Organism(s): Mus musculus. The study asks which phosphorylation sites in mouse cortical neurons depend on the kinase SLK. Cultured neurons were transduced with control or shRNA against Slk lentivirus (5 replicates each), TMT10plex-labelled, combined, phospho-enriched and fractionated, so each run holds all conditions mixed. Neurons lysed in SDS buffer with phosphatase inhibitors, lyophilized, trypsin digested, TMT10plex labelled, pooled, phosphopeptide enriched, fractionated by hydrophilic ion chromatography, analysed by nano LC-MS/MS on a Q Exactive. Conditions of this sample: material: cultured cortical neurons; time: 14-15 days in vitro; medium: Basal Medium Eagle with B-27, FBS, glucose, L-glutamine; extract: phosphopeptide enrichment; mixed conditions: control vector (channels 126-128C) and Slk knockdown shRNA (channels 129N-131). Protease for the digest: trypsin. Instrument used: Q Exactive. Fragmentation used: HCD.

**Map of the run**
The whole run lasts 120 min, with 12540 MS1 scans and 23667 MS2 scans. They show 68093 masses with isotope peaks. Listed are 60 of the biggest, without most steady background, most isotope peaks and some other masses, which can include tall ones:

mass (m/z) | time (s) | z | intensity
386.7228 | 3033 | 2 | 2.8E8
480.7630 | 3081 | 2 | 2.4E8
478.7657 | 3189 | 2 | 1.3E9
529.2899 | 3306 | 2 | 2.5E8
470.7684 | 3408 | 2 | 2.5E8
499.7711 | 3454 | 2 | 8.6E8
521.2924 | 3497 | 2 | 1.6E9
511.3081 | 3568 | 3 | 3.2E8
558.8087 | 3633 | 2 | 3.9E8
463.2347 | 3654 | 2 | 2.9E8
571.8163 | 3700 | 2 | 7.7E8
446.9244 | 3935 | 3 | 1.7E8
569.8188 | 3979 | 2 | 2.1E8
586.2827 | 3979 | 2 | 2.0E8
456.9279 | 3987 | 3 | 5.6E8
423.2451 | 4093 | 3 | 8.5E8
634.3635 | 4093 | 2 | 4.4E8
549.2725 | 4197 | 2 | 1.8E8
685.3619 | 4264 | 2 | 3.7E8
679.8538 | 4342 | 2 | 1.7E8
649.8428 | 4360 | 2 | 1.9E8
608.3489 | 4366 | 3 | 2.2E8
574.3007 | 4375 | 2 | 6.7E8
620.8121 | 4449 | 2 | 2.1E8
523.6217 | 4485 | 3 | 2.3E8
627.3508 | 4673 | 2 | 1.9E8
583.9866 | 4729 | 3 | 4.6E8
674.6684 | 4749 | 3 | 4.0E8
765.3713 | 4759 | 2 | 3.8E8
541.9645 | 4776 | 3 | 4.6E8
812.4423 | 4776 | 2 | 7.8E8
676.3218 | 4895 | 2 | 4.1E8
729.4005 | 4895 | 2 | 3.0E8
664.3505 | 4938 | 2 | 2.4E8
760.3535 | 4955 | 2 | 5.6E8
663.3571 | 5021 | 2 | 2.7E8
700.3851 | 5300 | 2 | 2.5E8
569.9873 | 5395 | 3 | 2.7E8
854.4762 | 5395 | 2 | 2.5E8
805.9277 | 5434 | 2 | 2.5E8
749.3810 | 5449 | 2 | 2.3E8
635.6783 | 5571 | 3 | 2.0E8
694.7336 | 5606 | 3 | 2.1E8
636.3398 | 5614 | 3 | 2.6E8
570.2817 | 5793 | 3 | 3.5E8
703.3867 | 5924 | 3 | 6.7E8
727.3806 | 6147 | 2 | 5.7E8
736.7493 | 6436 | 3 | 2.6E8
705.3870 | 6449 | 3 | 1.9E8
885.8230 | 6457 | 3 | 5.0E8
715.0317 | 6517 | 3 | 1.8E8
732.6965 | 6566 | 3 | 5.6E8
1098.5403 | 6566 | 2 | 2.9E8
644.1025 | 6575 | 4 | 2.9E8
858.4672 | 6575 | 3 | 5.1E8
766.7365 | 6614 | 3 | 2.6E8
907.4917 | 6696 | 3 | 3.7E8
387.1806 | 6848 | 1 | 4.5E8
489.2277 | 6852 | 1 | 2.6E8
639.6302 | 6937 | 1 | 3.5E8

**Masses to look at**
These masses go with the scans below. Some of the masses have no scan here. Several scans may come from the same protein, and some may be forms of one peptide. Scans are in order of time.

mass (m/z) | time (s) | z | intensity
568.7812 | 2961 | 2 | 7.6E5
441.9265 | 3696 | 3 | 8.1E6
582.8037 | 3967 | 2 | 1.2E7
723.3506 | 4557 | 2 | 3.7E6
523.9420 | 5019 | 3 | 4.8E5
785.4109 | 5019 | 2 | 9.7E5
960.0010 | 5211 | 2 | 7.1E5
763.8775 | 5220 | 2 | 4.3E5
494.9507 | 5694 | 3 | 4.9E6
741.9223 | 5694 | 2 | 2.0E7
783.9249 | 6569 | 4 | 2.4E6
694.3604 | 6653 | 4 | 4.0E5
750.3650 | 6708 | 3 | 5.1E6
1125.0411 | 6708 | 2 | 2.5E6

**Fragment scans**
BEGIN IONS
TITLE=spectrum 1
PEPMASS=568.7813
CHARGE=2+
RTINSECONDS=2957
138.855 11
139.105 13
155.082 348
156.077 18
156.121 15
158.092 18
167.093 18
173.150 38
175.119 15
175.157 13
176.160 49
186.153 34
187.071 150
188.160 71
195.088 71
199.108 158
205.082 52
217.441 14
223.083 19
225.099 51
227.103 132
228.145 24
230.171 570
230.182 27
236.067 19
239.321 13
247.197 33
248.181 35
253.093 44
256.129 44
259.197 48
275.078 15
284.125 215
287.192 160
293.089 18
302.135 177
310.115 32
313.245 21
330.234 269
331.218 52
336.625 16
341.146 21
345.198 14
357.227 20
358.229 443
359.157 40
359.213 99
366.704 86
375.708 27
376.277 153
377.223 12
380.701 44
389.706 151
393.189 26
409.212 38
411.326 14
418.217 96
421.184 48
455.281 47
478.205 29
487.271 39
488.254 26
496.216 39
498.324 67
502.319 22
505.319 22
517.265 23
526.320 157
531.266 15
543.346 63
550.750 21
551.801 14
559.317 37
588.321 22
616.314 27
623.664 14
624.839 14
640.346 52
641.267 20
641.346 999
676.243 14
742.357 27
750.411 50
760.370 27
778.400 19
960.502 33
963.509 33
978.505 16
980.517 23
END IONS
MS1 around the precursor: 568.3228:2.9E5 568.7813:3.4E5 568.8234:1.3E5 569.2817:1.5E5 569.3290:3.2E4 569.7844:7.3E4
Top candidate: [TMT6plex]-GAPADHGPEG
Confidence in the match: 99%
Explained peaks:
155.082: int. GP
167.093: int. HG-CO
187.071: y2-H2O
195.088: int. HG
199.108: int. PE-CO
205.082: y2
225.099: int. DH-CO
227.103: int. PE
230.171: intact tag
253.093: int. DH
259.197: a1
284.125: y3-H2O
287.192: b1
302.135: y3
310.115: int. DHG
330.234: a2
341.146: y4-H2O
358.229: b2
359.157: y4
380.701: b6-H2O++
389.706: b6++
409.212: b7-H2O++
418.217: b7++
421.184: int. PADH
455.281: b3
478.205: y5-H2O
496.216: y5
498.324: a4
526.320: b4
531.266: b9++
641.346: b5
750.411: a6
778.400: b6

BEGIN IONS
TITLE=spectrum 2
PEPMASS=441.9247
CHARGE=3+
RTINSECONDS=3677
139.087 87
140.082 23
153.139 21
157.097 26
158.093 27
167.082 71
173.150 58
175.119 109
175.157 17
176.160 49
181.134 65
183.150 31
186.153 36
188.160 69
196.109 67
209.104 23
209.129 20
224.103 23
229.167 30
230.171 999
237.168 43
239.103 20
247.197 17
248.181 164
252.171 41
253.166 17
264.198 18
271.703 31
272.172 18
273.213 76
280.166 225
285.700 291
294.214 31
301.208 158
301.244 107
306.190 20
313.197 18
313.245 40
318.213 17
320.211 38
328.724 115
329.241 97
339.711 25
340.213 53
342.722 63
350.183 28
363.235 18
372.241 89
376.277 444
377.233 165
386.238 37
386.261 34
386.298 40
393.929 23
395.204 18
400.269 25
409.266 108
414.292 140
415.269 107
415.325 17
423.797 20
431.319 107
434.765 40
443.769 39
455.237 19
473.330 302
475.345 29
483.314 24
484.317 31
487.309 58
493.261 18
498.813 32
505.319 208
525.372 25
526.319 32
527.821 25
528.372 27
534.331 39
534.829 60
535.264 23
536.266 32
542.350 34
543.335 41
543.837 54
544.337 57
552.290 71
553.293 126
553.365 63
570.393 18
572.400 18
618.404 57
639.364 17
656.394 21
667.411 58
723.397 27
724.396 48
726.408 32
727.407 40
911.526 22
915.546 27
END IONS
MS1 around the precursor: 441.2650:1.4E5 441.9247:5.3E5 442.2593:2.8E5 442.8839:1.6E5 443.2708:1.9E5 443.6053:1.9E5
Top candidate: [TMT6plex]-ALRNS[Phospho]PK[TMT6plex]
Confidence in the match: 98%
Explained peaks:
230.171: intact tag
237.168: y2++
273.213: a1
285.700: b3++
301.208: b1
342.722: b4++
376.277: y1
377.233: b5-H3PO4++
386.298: a2
409.266: prec-H3PO4+++
414.292: b2
473.330: y2
542.350: y3-H3PO4
553.365: b3-NH3
570.393: b3
656.394: y4-H3PO4
667.411: b4-NH3

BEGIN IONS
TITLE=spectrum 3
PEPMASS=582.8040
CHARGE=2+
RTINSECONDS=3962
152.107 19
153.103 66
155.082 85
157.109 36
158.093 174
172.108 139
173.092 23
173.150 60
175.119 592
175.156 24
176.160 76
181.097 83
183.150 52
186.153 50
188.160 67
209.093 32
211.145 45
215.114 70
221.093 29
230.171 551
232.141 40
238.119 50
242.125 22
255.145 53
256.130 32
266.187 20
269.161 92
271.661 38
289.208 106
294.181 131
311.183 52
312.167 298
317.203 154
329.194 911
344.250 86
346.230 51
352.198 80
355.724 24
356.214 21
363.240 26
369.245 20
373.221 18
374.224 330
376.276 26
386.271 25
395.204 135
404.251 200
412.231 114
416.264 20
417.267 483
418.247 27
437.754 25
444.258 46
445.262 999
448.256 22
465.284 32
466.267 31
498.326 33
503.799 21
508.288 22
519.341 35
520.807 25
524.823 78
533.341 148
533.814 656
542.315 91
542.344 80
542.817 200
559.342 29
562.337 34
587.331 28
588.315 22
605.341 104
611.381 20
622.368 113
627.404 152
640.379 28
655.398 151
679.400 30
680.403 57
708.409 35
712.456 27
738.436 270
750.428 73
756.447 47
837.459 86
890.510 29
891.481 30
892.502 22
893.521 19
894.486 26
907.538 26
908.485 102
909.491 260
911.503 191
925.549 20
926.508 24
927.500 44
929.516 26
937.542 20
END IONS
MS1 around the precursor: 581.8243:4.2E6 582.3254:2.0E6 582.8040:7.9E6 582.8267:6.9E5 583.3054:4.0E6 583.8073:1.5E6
Top candidate: [TMT6plex]-SGAPLT[Phospho]PGR
Confidence in the match: 99%
Explained peaks:
155.082: int. PG
157.109: y1-H2O
158.093: y1-NH3
175.119: y1
183.150: int. PL-CO
211.145: int. PL
215.114: y2-NH3
230.171: intact tag
232.141: y2
289.208: a1
311.183: y3-H2O
312.167: y3-NH3
317.203: b1
329.194: y3
346.230: a2
356.214: b2-H2O
374.224: b2
412.231: y4-H3PO4
417.267: a3
445.262: b3
533.814: prec-H3PO4++
542.315: b4
622.368: y6-H3PO4
627.404: a5
655.398: b5
738.436: b6-H3PO4
750.428: y8-H3PO4

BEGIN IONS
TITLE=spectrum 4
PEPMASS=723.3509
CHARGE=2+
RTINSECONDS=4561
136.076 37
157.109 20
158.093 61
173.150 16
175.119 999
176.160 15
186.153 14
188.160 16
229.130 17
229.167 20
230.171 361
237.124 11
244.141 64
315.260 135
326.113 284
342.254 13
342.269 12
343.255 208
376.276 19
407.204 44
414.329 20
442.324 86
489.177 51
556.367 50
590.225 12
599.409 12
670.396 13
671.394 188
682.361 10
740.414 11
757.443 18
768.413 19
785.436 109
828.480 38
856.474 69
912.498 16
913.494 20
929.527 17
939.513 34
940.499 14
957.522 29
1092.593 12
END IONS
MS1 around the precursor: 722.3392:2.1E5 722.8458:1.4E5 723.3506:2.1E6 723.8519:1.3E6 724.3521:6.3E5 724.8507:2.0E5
Top candidate: [TMT6plex]-IVNDNATYC[Trioxidation]R
Confidence in the match: 90%
Explained peaks:
136.076: imm. Y
157.109: y1-H2O
158.093: y1-NH3
175.119: y1
230.171: intact tag
315.260: a1
326.113: y2
343.255: b1
414.329: a2
442.324: b2
489.177: y3
556.367: b3
590.225: y4
671.394: b4
757.443: a5
768.413: b5-NH3
785.436: b5
828.480: a6
856.474: b6
929.527: a7
939.513: b7-H2O
940.499: b7-NH3
957.522: b7

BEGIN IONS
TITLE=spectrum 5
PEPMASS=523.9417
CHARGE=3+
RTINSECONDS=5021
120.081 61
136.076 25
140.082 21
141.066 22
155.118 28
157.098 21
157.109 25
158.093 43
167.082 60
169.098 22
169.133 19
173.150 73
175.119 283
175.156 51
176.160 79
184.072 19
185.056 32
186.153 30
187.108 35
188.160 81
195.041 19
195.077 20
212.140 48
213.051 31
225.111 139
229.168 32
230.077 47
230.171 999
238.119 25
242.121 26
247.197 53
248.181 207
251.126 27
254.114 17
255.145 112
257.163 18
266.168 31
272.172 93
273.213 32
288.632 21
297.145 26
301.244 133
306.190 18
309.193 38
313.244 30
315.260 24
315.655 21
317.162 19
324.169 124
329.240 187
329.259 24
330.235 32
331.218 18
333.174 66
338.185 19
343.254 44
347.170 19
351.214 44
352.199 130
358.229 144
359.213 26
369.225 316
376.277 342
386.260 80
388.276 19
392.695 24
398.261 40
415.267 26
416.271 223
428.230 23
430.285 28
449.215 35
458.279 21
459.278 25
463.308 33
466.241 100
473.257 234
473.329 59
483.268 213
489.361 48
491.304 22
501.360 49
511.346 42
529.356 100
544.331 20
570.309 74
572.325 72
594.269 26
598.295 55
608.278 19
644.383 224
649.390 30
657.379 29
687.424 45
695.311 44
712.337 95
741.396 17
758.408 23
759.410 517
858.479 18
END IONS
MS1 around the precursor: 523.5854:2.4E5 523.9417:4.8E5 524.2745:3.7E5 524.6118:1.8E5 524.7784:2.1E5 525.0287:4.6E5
Top candidate: [TMT6plex]-VSLDDVNDNPPR
Confidence in the match: 99%
Explained peaks:
157.109: y1-H2O
158.093: y1-NH3
175.119: y1
230.077: int. ND
230.171: intact tag
255.145: y2-NH3
272.172: y2
301.244: a1
329.240: b1
351.214: y3-H2O
352.199: y3-NH3
369.225: y3
388.276: a2
398.261: b2-H2O
416.271: b2
466.241: y4-NH3
483.268: y4
501.360: a3
511.346: b3-H2O
529.356: b3
598.295: y5
644.383: b4
695.311: y6-NH3
712.337: y6
741.396: b5-H2O
759.410: b5
858.479: b6

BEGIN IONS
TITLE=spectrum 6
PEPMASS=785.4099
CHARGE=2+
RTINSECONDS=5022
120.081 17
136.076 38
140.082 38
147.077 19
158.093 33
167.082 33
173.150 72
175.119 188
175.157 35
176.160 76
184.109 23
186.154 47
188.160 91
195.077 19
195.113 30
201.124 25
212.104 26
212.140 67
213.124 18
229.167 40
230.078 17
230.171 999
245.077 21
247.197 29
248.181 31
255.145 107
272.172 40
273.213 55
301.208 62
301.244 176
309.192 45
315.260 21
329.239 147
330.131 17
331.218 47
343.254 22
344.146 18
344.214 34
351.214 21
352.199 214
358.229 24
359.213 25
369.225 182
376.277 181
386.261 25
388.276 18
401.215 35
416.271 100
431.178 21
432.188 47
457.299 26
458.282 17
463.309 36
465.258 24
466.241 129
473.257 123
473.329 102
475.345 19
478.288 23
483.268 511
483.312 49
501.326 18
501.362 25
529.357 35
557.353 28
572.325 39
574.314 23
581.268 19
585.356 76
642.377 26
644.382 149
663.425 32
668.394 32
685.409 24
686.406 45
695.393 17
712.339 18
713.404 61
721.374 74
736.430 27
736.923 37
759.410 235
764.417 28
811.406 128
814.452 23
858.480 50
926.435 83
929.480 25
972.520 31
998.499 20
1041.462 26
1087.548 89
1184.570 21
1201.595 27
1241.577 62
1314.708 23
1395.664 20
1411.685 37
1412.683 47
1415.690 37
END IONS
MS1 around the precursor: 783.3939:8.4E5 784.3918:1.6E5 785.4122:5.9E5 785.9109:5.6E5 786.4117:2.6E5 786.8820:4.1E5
The same neutral mass as scan 5, in a different charge state and at about the same time. The peaks in common include scan 5's b4, b5, b6, y1, y2, y3, y4 and y6.
Top candidate: [TMT6plex]-VSLDDVNDNPPR
Confidence in the match: 99%
Explained peaks:
158.093: y1-NH3
175.119: y1
184.109: int. NP-CO
195.113: int. PP
201.124: int. SL
212.104: int. NP
230.078: int. ND
230.171: intact tag
255.145: y2-NH3
272.172: y2
301.244: a1
329.239: b1
330.131: int. DDV
344.146: int. LDD
351.214: y3-H2O
352.199: y3-NH3
369.225: y3
388.276: a2
416.271: b2
431.178: int. SLDD
465.258: y4-H2O
466.241: y4-NH3
483.268: y4
501.362: a3
529.357: b3
581.268: y5-NH3
644.382: b4
712.339: y6
759.410: b5
811.406: y7
858.480: b6
926.435: y8
972.520: b7
1041.462: y9
1087.548: b8
1184.570: b9-NH3
1201.595: b9
1241.577: y11

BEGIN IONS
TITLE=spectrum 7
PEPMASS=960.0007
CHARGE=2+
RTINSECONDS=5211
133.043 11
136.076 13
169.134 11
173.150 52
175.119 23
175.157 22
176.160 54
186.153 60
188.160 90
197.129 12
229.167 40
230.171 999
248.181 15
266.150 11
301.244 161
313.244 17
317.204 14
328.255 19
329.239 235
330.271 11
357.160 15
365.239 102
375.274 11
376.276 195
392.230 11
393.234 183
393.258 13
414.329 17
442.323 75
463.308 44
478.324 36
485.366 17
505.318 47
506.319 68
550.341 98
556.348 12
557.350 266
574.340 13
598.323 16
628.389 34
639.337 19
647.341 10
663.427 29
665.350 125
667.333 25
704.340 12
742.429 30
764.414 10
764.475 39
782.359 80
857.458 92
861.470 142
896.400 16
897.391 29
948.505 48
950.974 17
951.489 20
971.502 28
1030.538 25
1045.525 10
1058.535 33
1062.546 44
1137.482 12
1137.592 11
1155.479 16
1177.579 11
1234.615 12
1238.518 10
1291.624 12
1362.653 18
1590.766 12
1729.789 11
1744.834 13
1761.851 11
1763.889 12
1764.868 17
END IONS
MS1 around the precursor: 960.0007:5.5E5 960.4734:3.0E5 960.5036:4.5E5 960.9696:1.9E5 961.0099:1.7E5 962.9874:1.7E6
Top candidate: [TMT6plex]-VLDANDNSPVC[Carbamidomethyl]EK[TMT6plex]
Confidence in the match: 99%
Explained peaks:
133.043: imm. C(cam)
169.134: int. PV-CO
197.129: int. PV
230.171: intact tag
301.244: a1
329.239: b1
357.160: int. PVC[Carbamidomethyl]
376.276: y1
414.329: a2
442.323: b2
505.318: y2
557.350: b3
628.389: b4
647.341: y3-H2O
665.350: y3
742.429: b5
764.414: y4
857.458: b6
861.470: y5
948.505: y6
951.489: prec-NH3++
971.502: b7
1030.538: a8
1045.525: y7-NH3
1058.535: b8
1062.546: y7
1177.579: y8
1291.624: y9
1362.653: y10
1590.766: y12

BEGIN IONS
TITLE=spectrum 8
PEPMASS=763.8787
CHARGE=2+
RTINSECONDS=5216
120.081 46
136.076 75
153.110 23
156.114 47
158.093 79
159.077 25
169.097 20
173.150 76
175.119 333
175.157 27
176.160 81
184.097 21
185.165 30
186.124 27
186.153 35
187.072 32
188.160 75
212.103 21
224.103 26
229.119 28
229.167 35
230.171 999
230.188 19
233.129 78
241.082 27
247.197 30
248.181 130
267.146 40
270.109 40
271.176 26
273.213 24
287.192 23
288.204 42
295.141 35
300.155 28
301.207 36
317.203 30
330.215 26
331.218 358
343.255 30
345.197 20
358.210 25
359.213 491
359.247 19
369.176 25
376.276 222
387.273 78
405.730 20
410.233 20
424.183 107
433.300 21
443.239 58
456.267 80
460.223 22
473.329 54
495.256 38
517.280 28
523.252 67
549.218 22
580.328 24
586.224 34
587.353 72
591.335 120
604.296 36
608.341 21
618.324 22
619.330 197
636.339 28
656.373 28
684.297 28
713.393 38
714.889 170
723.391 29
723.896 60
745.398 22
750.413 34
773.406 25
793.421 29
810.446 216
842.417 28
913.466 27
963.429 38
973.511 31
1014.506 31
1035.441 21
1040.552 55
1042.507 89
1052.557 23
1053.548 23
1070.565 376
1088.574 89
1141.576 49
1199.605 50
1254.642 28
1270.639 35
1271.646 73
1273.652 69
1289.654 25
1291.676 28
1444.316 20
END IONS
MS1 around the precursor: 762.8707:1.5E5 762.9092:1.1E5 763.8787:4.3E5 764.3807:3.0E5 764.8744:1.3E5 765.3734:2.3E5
Top candidate: [TMT6plex]-EPYPGS[Phospho]AEVIR
Confidence in the match: 99%
Explained peaks:
136.076: imm. Y
158.093: y1-NH3
175.119: y1
229.119: int. EV
230.171: intact tag
271.176: y2-NH3
288.204: y2
300.155: int. AEV
331.218: a1
359.213: b1
387.273: y3
405.730: y8-H3PO4++
456.267: b2
587.353: y5
591.335: a3
619.330: b3
656.373: y6-H3PO4
713.393: y7-H3PO4
714.889: prec-H3PO4++
773.406: b5
810.446: y8-H3PO4
913.466: b7-H3PO4
973.511: y9-H3PO4
1042.507: b8-H3PO4
1070.565: y10-H3PO4
1141.576: b9-H3PO4

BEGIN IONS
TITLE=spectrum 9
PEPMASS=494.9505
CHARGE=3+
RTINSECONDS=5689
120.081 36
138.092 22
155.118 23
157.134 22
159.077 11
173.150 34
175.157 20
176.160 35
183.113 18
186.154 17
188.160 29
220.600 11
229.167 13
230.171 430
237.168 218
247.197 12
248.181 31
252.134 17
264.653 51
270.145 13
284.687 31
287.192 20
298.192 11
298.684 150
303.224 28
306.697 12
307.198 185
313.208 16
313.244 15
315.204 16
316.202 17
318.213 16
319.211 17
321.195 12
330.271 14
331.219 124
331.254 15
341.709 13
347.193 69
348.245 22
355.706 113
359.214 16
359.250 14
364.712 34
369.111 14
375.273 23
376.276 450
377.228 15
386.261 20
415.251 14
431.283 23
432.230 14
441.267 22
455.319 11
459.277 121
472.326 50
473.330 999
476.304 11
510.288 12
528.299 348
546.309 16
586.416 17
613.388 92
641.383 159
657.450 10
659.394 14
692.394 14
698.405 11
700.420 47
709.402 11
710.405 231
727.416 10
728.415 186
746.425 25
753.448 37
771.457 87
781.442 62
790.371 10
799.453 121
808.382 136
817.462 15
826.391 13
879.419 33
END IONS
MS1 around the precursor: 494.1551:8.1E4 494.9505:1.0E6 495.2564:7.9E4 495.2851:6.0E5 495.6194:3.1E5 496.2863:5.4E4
Top candidate: [TMT6plex]-TQS[Phospho]LSALPK[TMT6plex]
Confidence in the match: 95%
Explained peaks:
159.077: int. SA
230.171: intact tag
237.168: y2++
303.224: a1
331.219: b1
359.250: y1-NH3
376.276: y1
431.283: a2
441.267: b2-H2O
455.319: y2-H2O
459.277: b2
473.330: y2
528.299: b3-H3PO4
586.416: y3
641.383: b4-H3PO4
657.450: y4
728.415: b5-H3PO4
799.453: b6-H3PO4
808.382: b5-H2O
826.391: b5
879.419: b6-H2O

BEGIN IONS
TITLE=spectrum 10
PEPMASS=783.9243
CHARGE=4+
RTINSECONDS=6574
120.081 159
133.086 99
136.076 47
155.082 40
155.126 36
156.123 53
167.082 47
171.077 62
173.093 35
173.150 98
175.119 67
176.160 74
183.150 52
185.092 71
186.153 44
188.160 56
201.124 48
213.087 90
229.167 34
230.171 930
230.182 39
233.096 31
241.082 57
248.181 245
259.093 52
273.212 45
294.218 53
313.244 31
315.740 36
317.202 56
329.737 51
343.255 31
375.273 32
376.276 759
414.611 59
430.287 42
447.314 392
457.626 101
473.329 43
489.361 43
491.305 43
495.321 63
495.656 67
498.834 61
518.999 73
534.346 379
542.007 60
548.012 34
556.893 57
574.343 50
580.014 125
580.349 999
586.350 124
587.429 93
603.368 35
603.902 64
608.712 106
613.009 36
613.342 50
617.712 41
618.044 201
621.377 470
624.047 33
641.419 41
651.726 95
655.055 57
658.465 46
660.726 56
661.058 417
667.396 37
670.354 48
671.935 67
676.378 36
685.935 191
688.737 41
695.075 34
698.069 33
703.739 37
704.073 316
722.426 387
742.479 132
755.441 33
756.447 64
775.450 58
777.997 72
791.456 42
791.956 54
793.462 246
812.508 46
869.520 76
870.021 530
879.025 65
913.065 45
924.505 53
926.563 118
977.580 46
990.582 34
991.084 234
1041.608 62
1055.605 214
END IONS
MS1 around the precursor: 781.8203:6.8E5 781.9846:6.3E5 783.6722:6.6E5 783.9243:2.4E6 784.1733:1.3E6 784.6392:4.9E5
Top candidate: [TMT6plex]-K[TMT6plex]APK[TMT6plex]EELAS[Phospho]DLEEMATSSAK[TMT6plex] picked at isotope +1
Confidence in the match: 99%
Explained peaks:
155.082: int. AT-H2O
173.093: int. AT
230.171: intact tag
241.082: int. EE-H2O
259.093: int. EE
294.218: b1++
329.737: b2++
376.276: y1
414.611: b5+++
430.287: y2-NH3
447.314: y2
457.626: b6+++
495.321: b7+++
495.656: b7+++ M+1
518.999: b8+++
534.346: y3
556.893: b4++
587.429: b1
603.368: y4-H2O
613.009: b10+++
613.342: b10+++ M+1
621.377: y4
658.465: b2
685.935: b6++
722.426: y5
742.479: b7++
775.450: y6-H2O
777.997: b8++
793.462: y6
812.508: b9-H3PO4++
870.021: b10-H3PO4++
924.505: y7
926.563: b11-H3PO4++
991.084: b12-H3PO4++
1055.605: b13-H3PO4++

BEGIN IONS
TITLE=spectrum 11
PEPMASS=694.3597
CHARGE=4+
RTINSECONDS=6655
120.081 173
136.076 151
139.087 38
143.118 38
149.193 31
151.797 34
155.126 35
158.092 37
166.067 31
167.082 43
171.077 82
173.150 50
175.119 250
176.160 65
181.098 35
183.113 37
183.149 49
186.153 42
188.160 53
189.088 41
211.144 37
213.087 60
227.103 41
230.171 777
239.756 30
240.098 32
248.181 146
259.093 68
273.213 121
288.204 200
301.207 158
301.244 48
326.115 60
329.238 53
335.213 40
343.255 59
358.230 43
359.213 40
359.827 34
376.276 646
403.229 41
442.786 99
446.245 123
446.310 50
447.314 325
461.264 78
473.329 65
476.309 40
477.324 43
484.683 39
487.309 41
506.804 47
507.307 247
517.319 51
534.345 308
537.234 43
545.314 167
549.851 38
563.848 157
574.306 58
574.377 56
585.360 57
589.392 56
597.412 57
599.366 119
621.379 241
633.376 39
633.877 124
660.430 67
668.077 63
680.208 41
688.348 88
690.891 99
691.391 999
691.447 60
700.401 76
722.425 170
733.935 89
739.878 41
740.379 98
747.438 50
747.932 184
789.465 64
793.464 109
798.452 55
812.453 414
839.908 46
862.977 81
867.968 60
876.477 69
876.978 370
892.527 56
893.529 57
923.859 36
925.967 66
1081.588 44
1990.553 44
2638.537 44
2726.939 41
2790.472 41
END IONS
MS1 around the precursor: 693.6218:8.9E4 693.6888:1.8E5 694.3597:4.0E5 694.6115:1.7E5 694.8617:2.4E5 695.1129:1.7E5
Top candidate: [TMT6plex]-APK[TMT6plex]EELAS[Phospho]DLEEMATSSAK[TMT6plex]
Confidence in the match: 99%
Explained peaks:
171.077: int. TS-H2O
189.088: int. TS
230.171: intact tag
259.093: int. EE
273.213: a1
301.207: b1
376.276: y1
442.786: b4++
447.314: y2
487.309: int. K[TMT6plex]E
507.307: b5++
517.319: y3-NH3
534.345: y3
563.848: b6++
599.366: b7++
621.379: y4
633.877: b8-H3PO4++
691.391: b9-H3PO4++
722.425: y5
740.379: b9++
747.932: b10-H3PO4++
793.464: y6
812.453: b11-H3PO4++
876.978: b12-H3PO4++
925.967: b12++

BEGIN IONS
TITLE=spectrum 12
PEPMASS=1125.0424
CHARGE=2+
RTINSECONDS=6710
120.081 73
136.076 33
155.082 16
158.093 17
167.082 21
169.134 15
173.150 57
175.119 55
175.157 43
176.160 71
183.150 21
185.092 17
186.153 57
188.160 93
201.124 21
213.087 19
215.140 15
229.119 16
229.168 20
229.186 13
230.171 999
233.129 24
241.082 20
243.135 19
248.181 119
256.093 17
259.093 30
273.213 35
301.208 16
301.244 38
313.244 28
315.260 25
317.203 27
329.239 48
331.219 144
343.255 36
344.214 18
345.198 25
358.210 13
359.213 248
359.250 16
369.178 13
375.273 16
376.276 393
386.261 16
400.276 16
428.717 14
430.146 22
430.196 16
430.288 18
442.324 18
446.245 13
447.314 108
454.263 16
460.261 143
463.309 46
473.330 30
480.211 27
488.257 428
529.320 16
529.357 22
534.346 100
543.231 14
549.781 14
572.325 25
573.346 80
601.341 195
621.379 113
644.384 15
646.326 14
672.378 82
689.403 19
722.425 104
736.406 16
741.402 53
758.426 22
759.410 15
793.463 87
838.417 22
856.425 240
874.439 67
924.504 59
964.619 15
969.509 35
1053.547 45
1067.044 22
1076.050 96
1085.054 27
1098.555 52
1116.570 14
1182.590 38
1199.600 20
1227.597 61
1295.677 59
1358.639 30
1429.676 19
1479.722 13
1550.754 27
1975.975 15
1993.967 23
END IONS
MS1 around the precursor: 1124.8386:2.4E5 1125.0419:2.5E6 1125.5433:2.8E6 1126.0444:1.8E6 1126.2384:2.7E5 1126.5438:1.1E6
Relative to scan 11, the neutral mass is about 525.34 Da lighter. Shared peaks include that scan's y1, y2, y3, y4, y5 and y6.
Top candidate: [TMT6plex]-EELAS[Phospho]DLEEMATSSAK[TMT6plex]
Confidence in the match: 99%
Explained peaks:
201.124: int. DL-CO
215.140: int. EL-CO
229.119: int. DL
230.171: intact tag
241.082: int. EE-H2O
243.135: int. EL
259.093: int. EE
331.219: a1
359.213: b1
359.250: y1-NH3
376.276: y1
430.288: y2-NH3
447.314: y2
460.261: a2
488.257: b2
534.346: y3
573.346: a3
601.341: b3
621.379: y4
644.384: a4
672.378: b4
722.425: y5
741.402: b5-H3PO4
793.463: y6
856.425: b6-H3PO4
924.504: y7
969.509: b7-H3PO4
1053.547: y8
1076.050: prec-H3PO4++
1098.555: b8-H3PO4
1182.590: y9
1227.597: b9-H3PO4
1295.677: y10
1358.639: b10-H3PO4
1429.676: b11-H3PO4
1479.722: y12-H3PO4
1550.754: y13-H3PO4

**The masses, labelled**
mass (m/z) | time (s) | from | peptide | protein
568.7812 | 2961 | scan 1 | [TMT6plex]-GAPADHGPEG | Sec62
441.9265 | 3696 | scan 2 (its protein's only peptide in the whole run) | [TMT6plex]-ALRNS[Phospho]PK[TMT6plex] | Bicral (rests on one peptide)
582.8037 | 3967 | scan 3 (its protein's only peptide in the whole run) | [TMT6plex]-SGAPLT[Phospho]PGR | Cdip1 (rests on one peptide)
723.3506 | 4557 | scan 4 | [TMT6plex]-IVNDNATYC[Trioxidation]R | Nop56
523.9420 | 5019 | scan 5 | [TMT6plex]-VSLDDVNDNPPR | Fat1
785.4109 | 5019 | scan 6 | [TMT6plex]-VSLDDVNDNPPR | Fat1
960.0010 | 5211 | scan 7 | [TMT6plex]-VLDANDNSPVC[Carbamidomethyl]EK[TMT6plex] | Fat1
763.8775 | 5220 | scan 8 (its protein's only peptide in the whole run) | [TMT6plex]-EPYPGS[Phospho]AEVIR | Nrxn1 (rests on one peptide)
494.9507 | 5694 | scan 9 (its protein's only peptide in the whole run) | [TMT6plex]-TQS[Phospho]LSALPK[TMT6plex] | Cic (rests on one peptide)
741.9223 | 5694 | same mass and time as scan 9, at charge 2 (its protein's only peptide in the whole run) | [TMT6plex]-TQS[Phospho]LSALPK[TMT6plex] | Cic (rests on one peptide)
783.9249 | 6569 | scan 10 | [TMT6plex]-K[TMT6plex]APK[TMT6plex]EELAS[Phospho]DLEEMATSSAK[TMT6plex] picked at isotope +1 | Nop56
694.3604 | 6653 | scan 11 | [TMT6plex]-APK[TMT6plex]EELAS[Phospho]DLEEMATSSAK[TMT6plex] | Nop56
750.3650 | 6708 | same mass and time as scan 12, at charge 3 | [TMT6plex]-EELAS[Phospho]DLEEMATSSAK[TMT6plex] | Nop56
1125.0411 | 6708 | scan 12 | [TMT6plex]-EELAS[Phospho]DLEEMATSSAK[TMT6plex] | Nop56

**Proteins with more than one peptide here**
- Scans 4, 10, 11 and 12: 4 peptides of Nucleolar protein 56 (Nop56, Q9D6Z1). These scans cover residues 203-212 and 505-524 of its 580 residues.
- Scans 5, 6 and 7: 2 peptides of FAT atypical cadherin 1 (Fat1, A0A1L1SQU7). These scans cover residues 916-927 and 3038-3050 of its 4645 residues.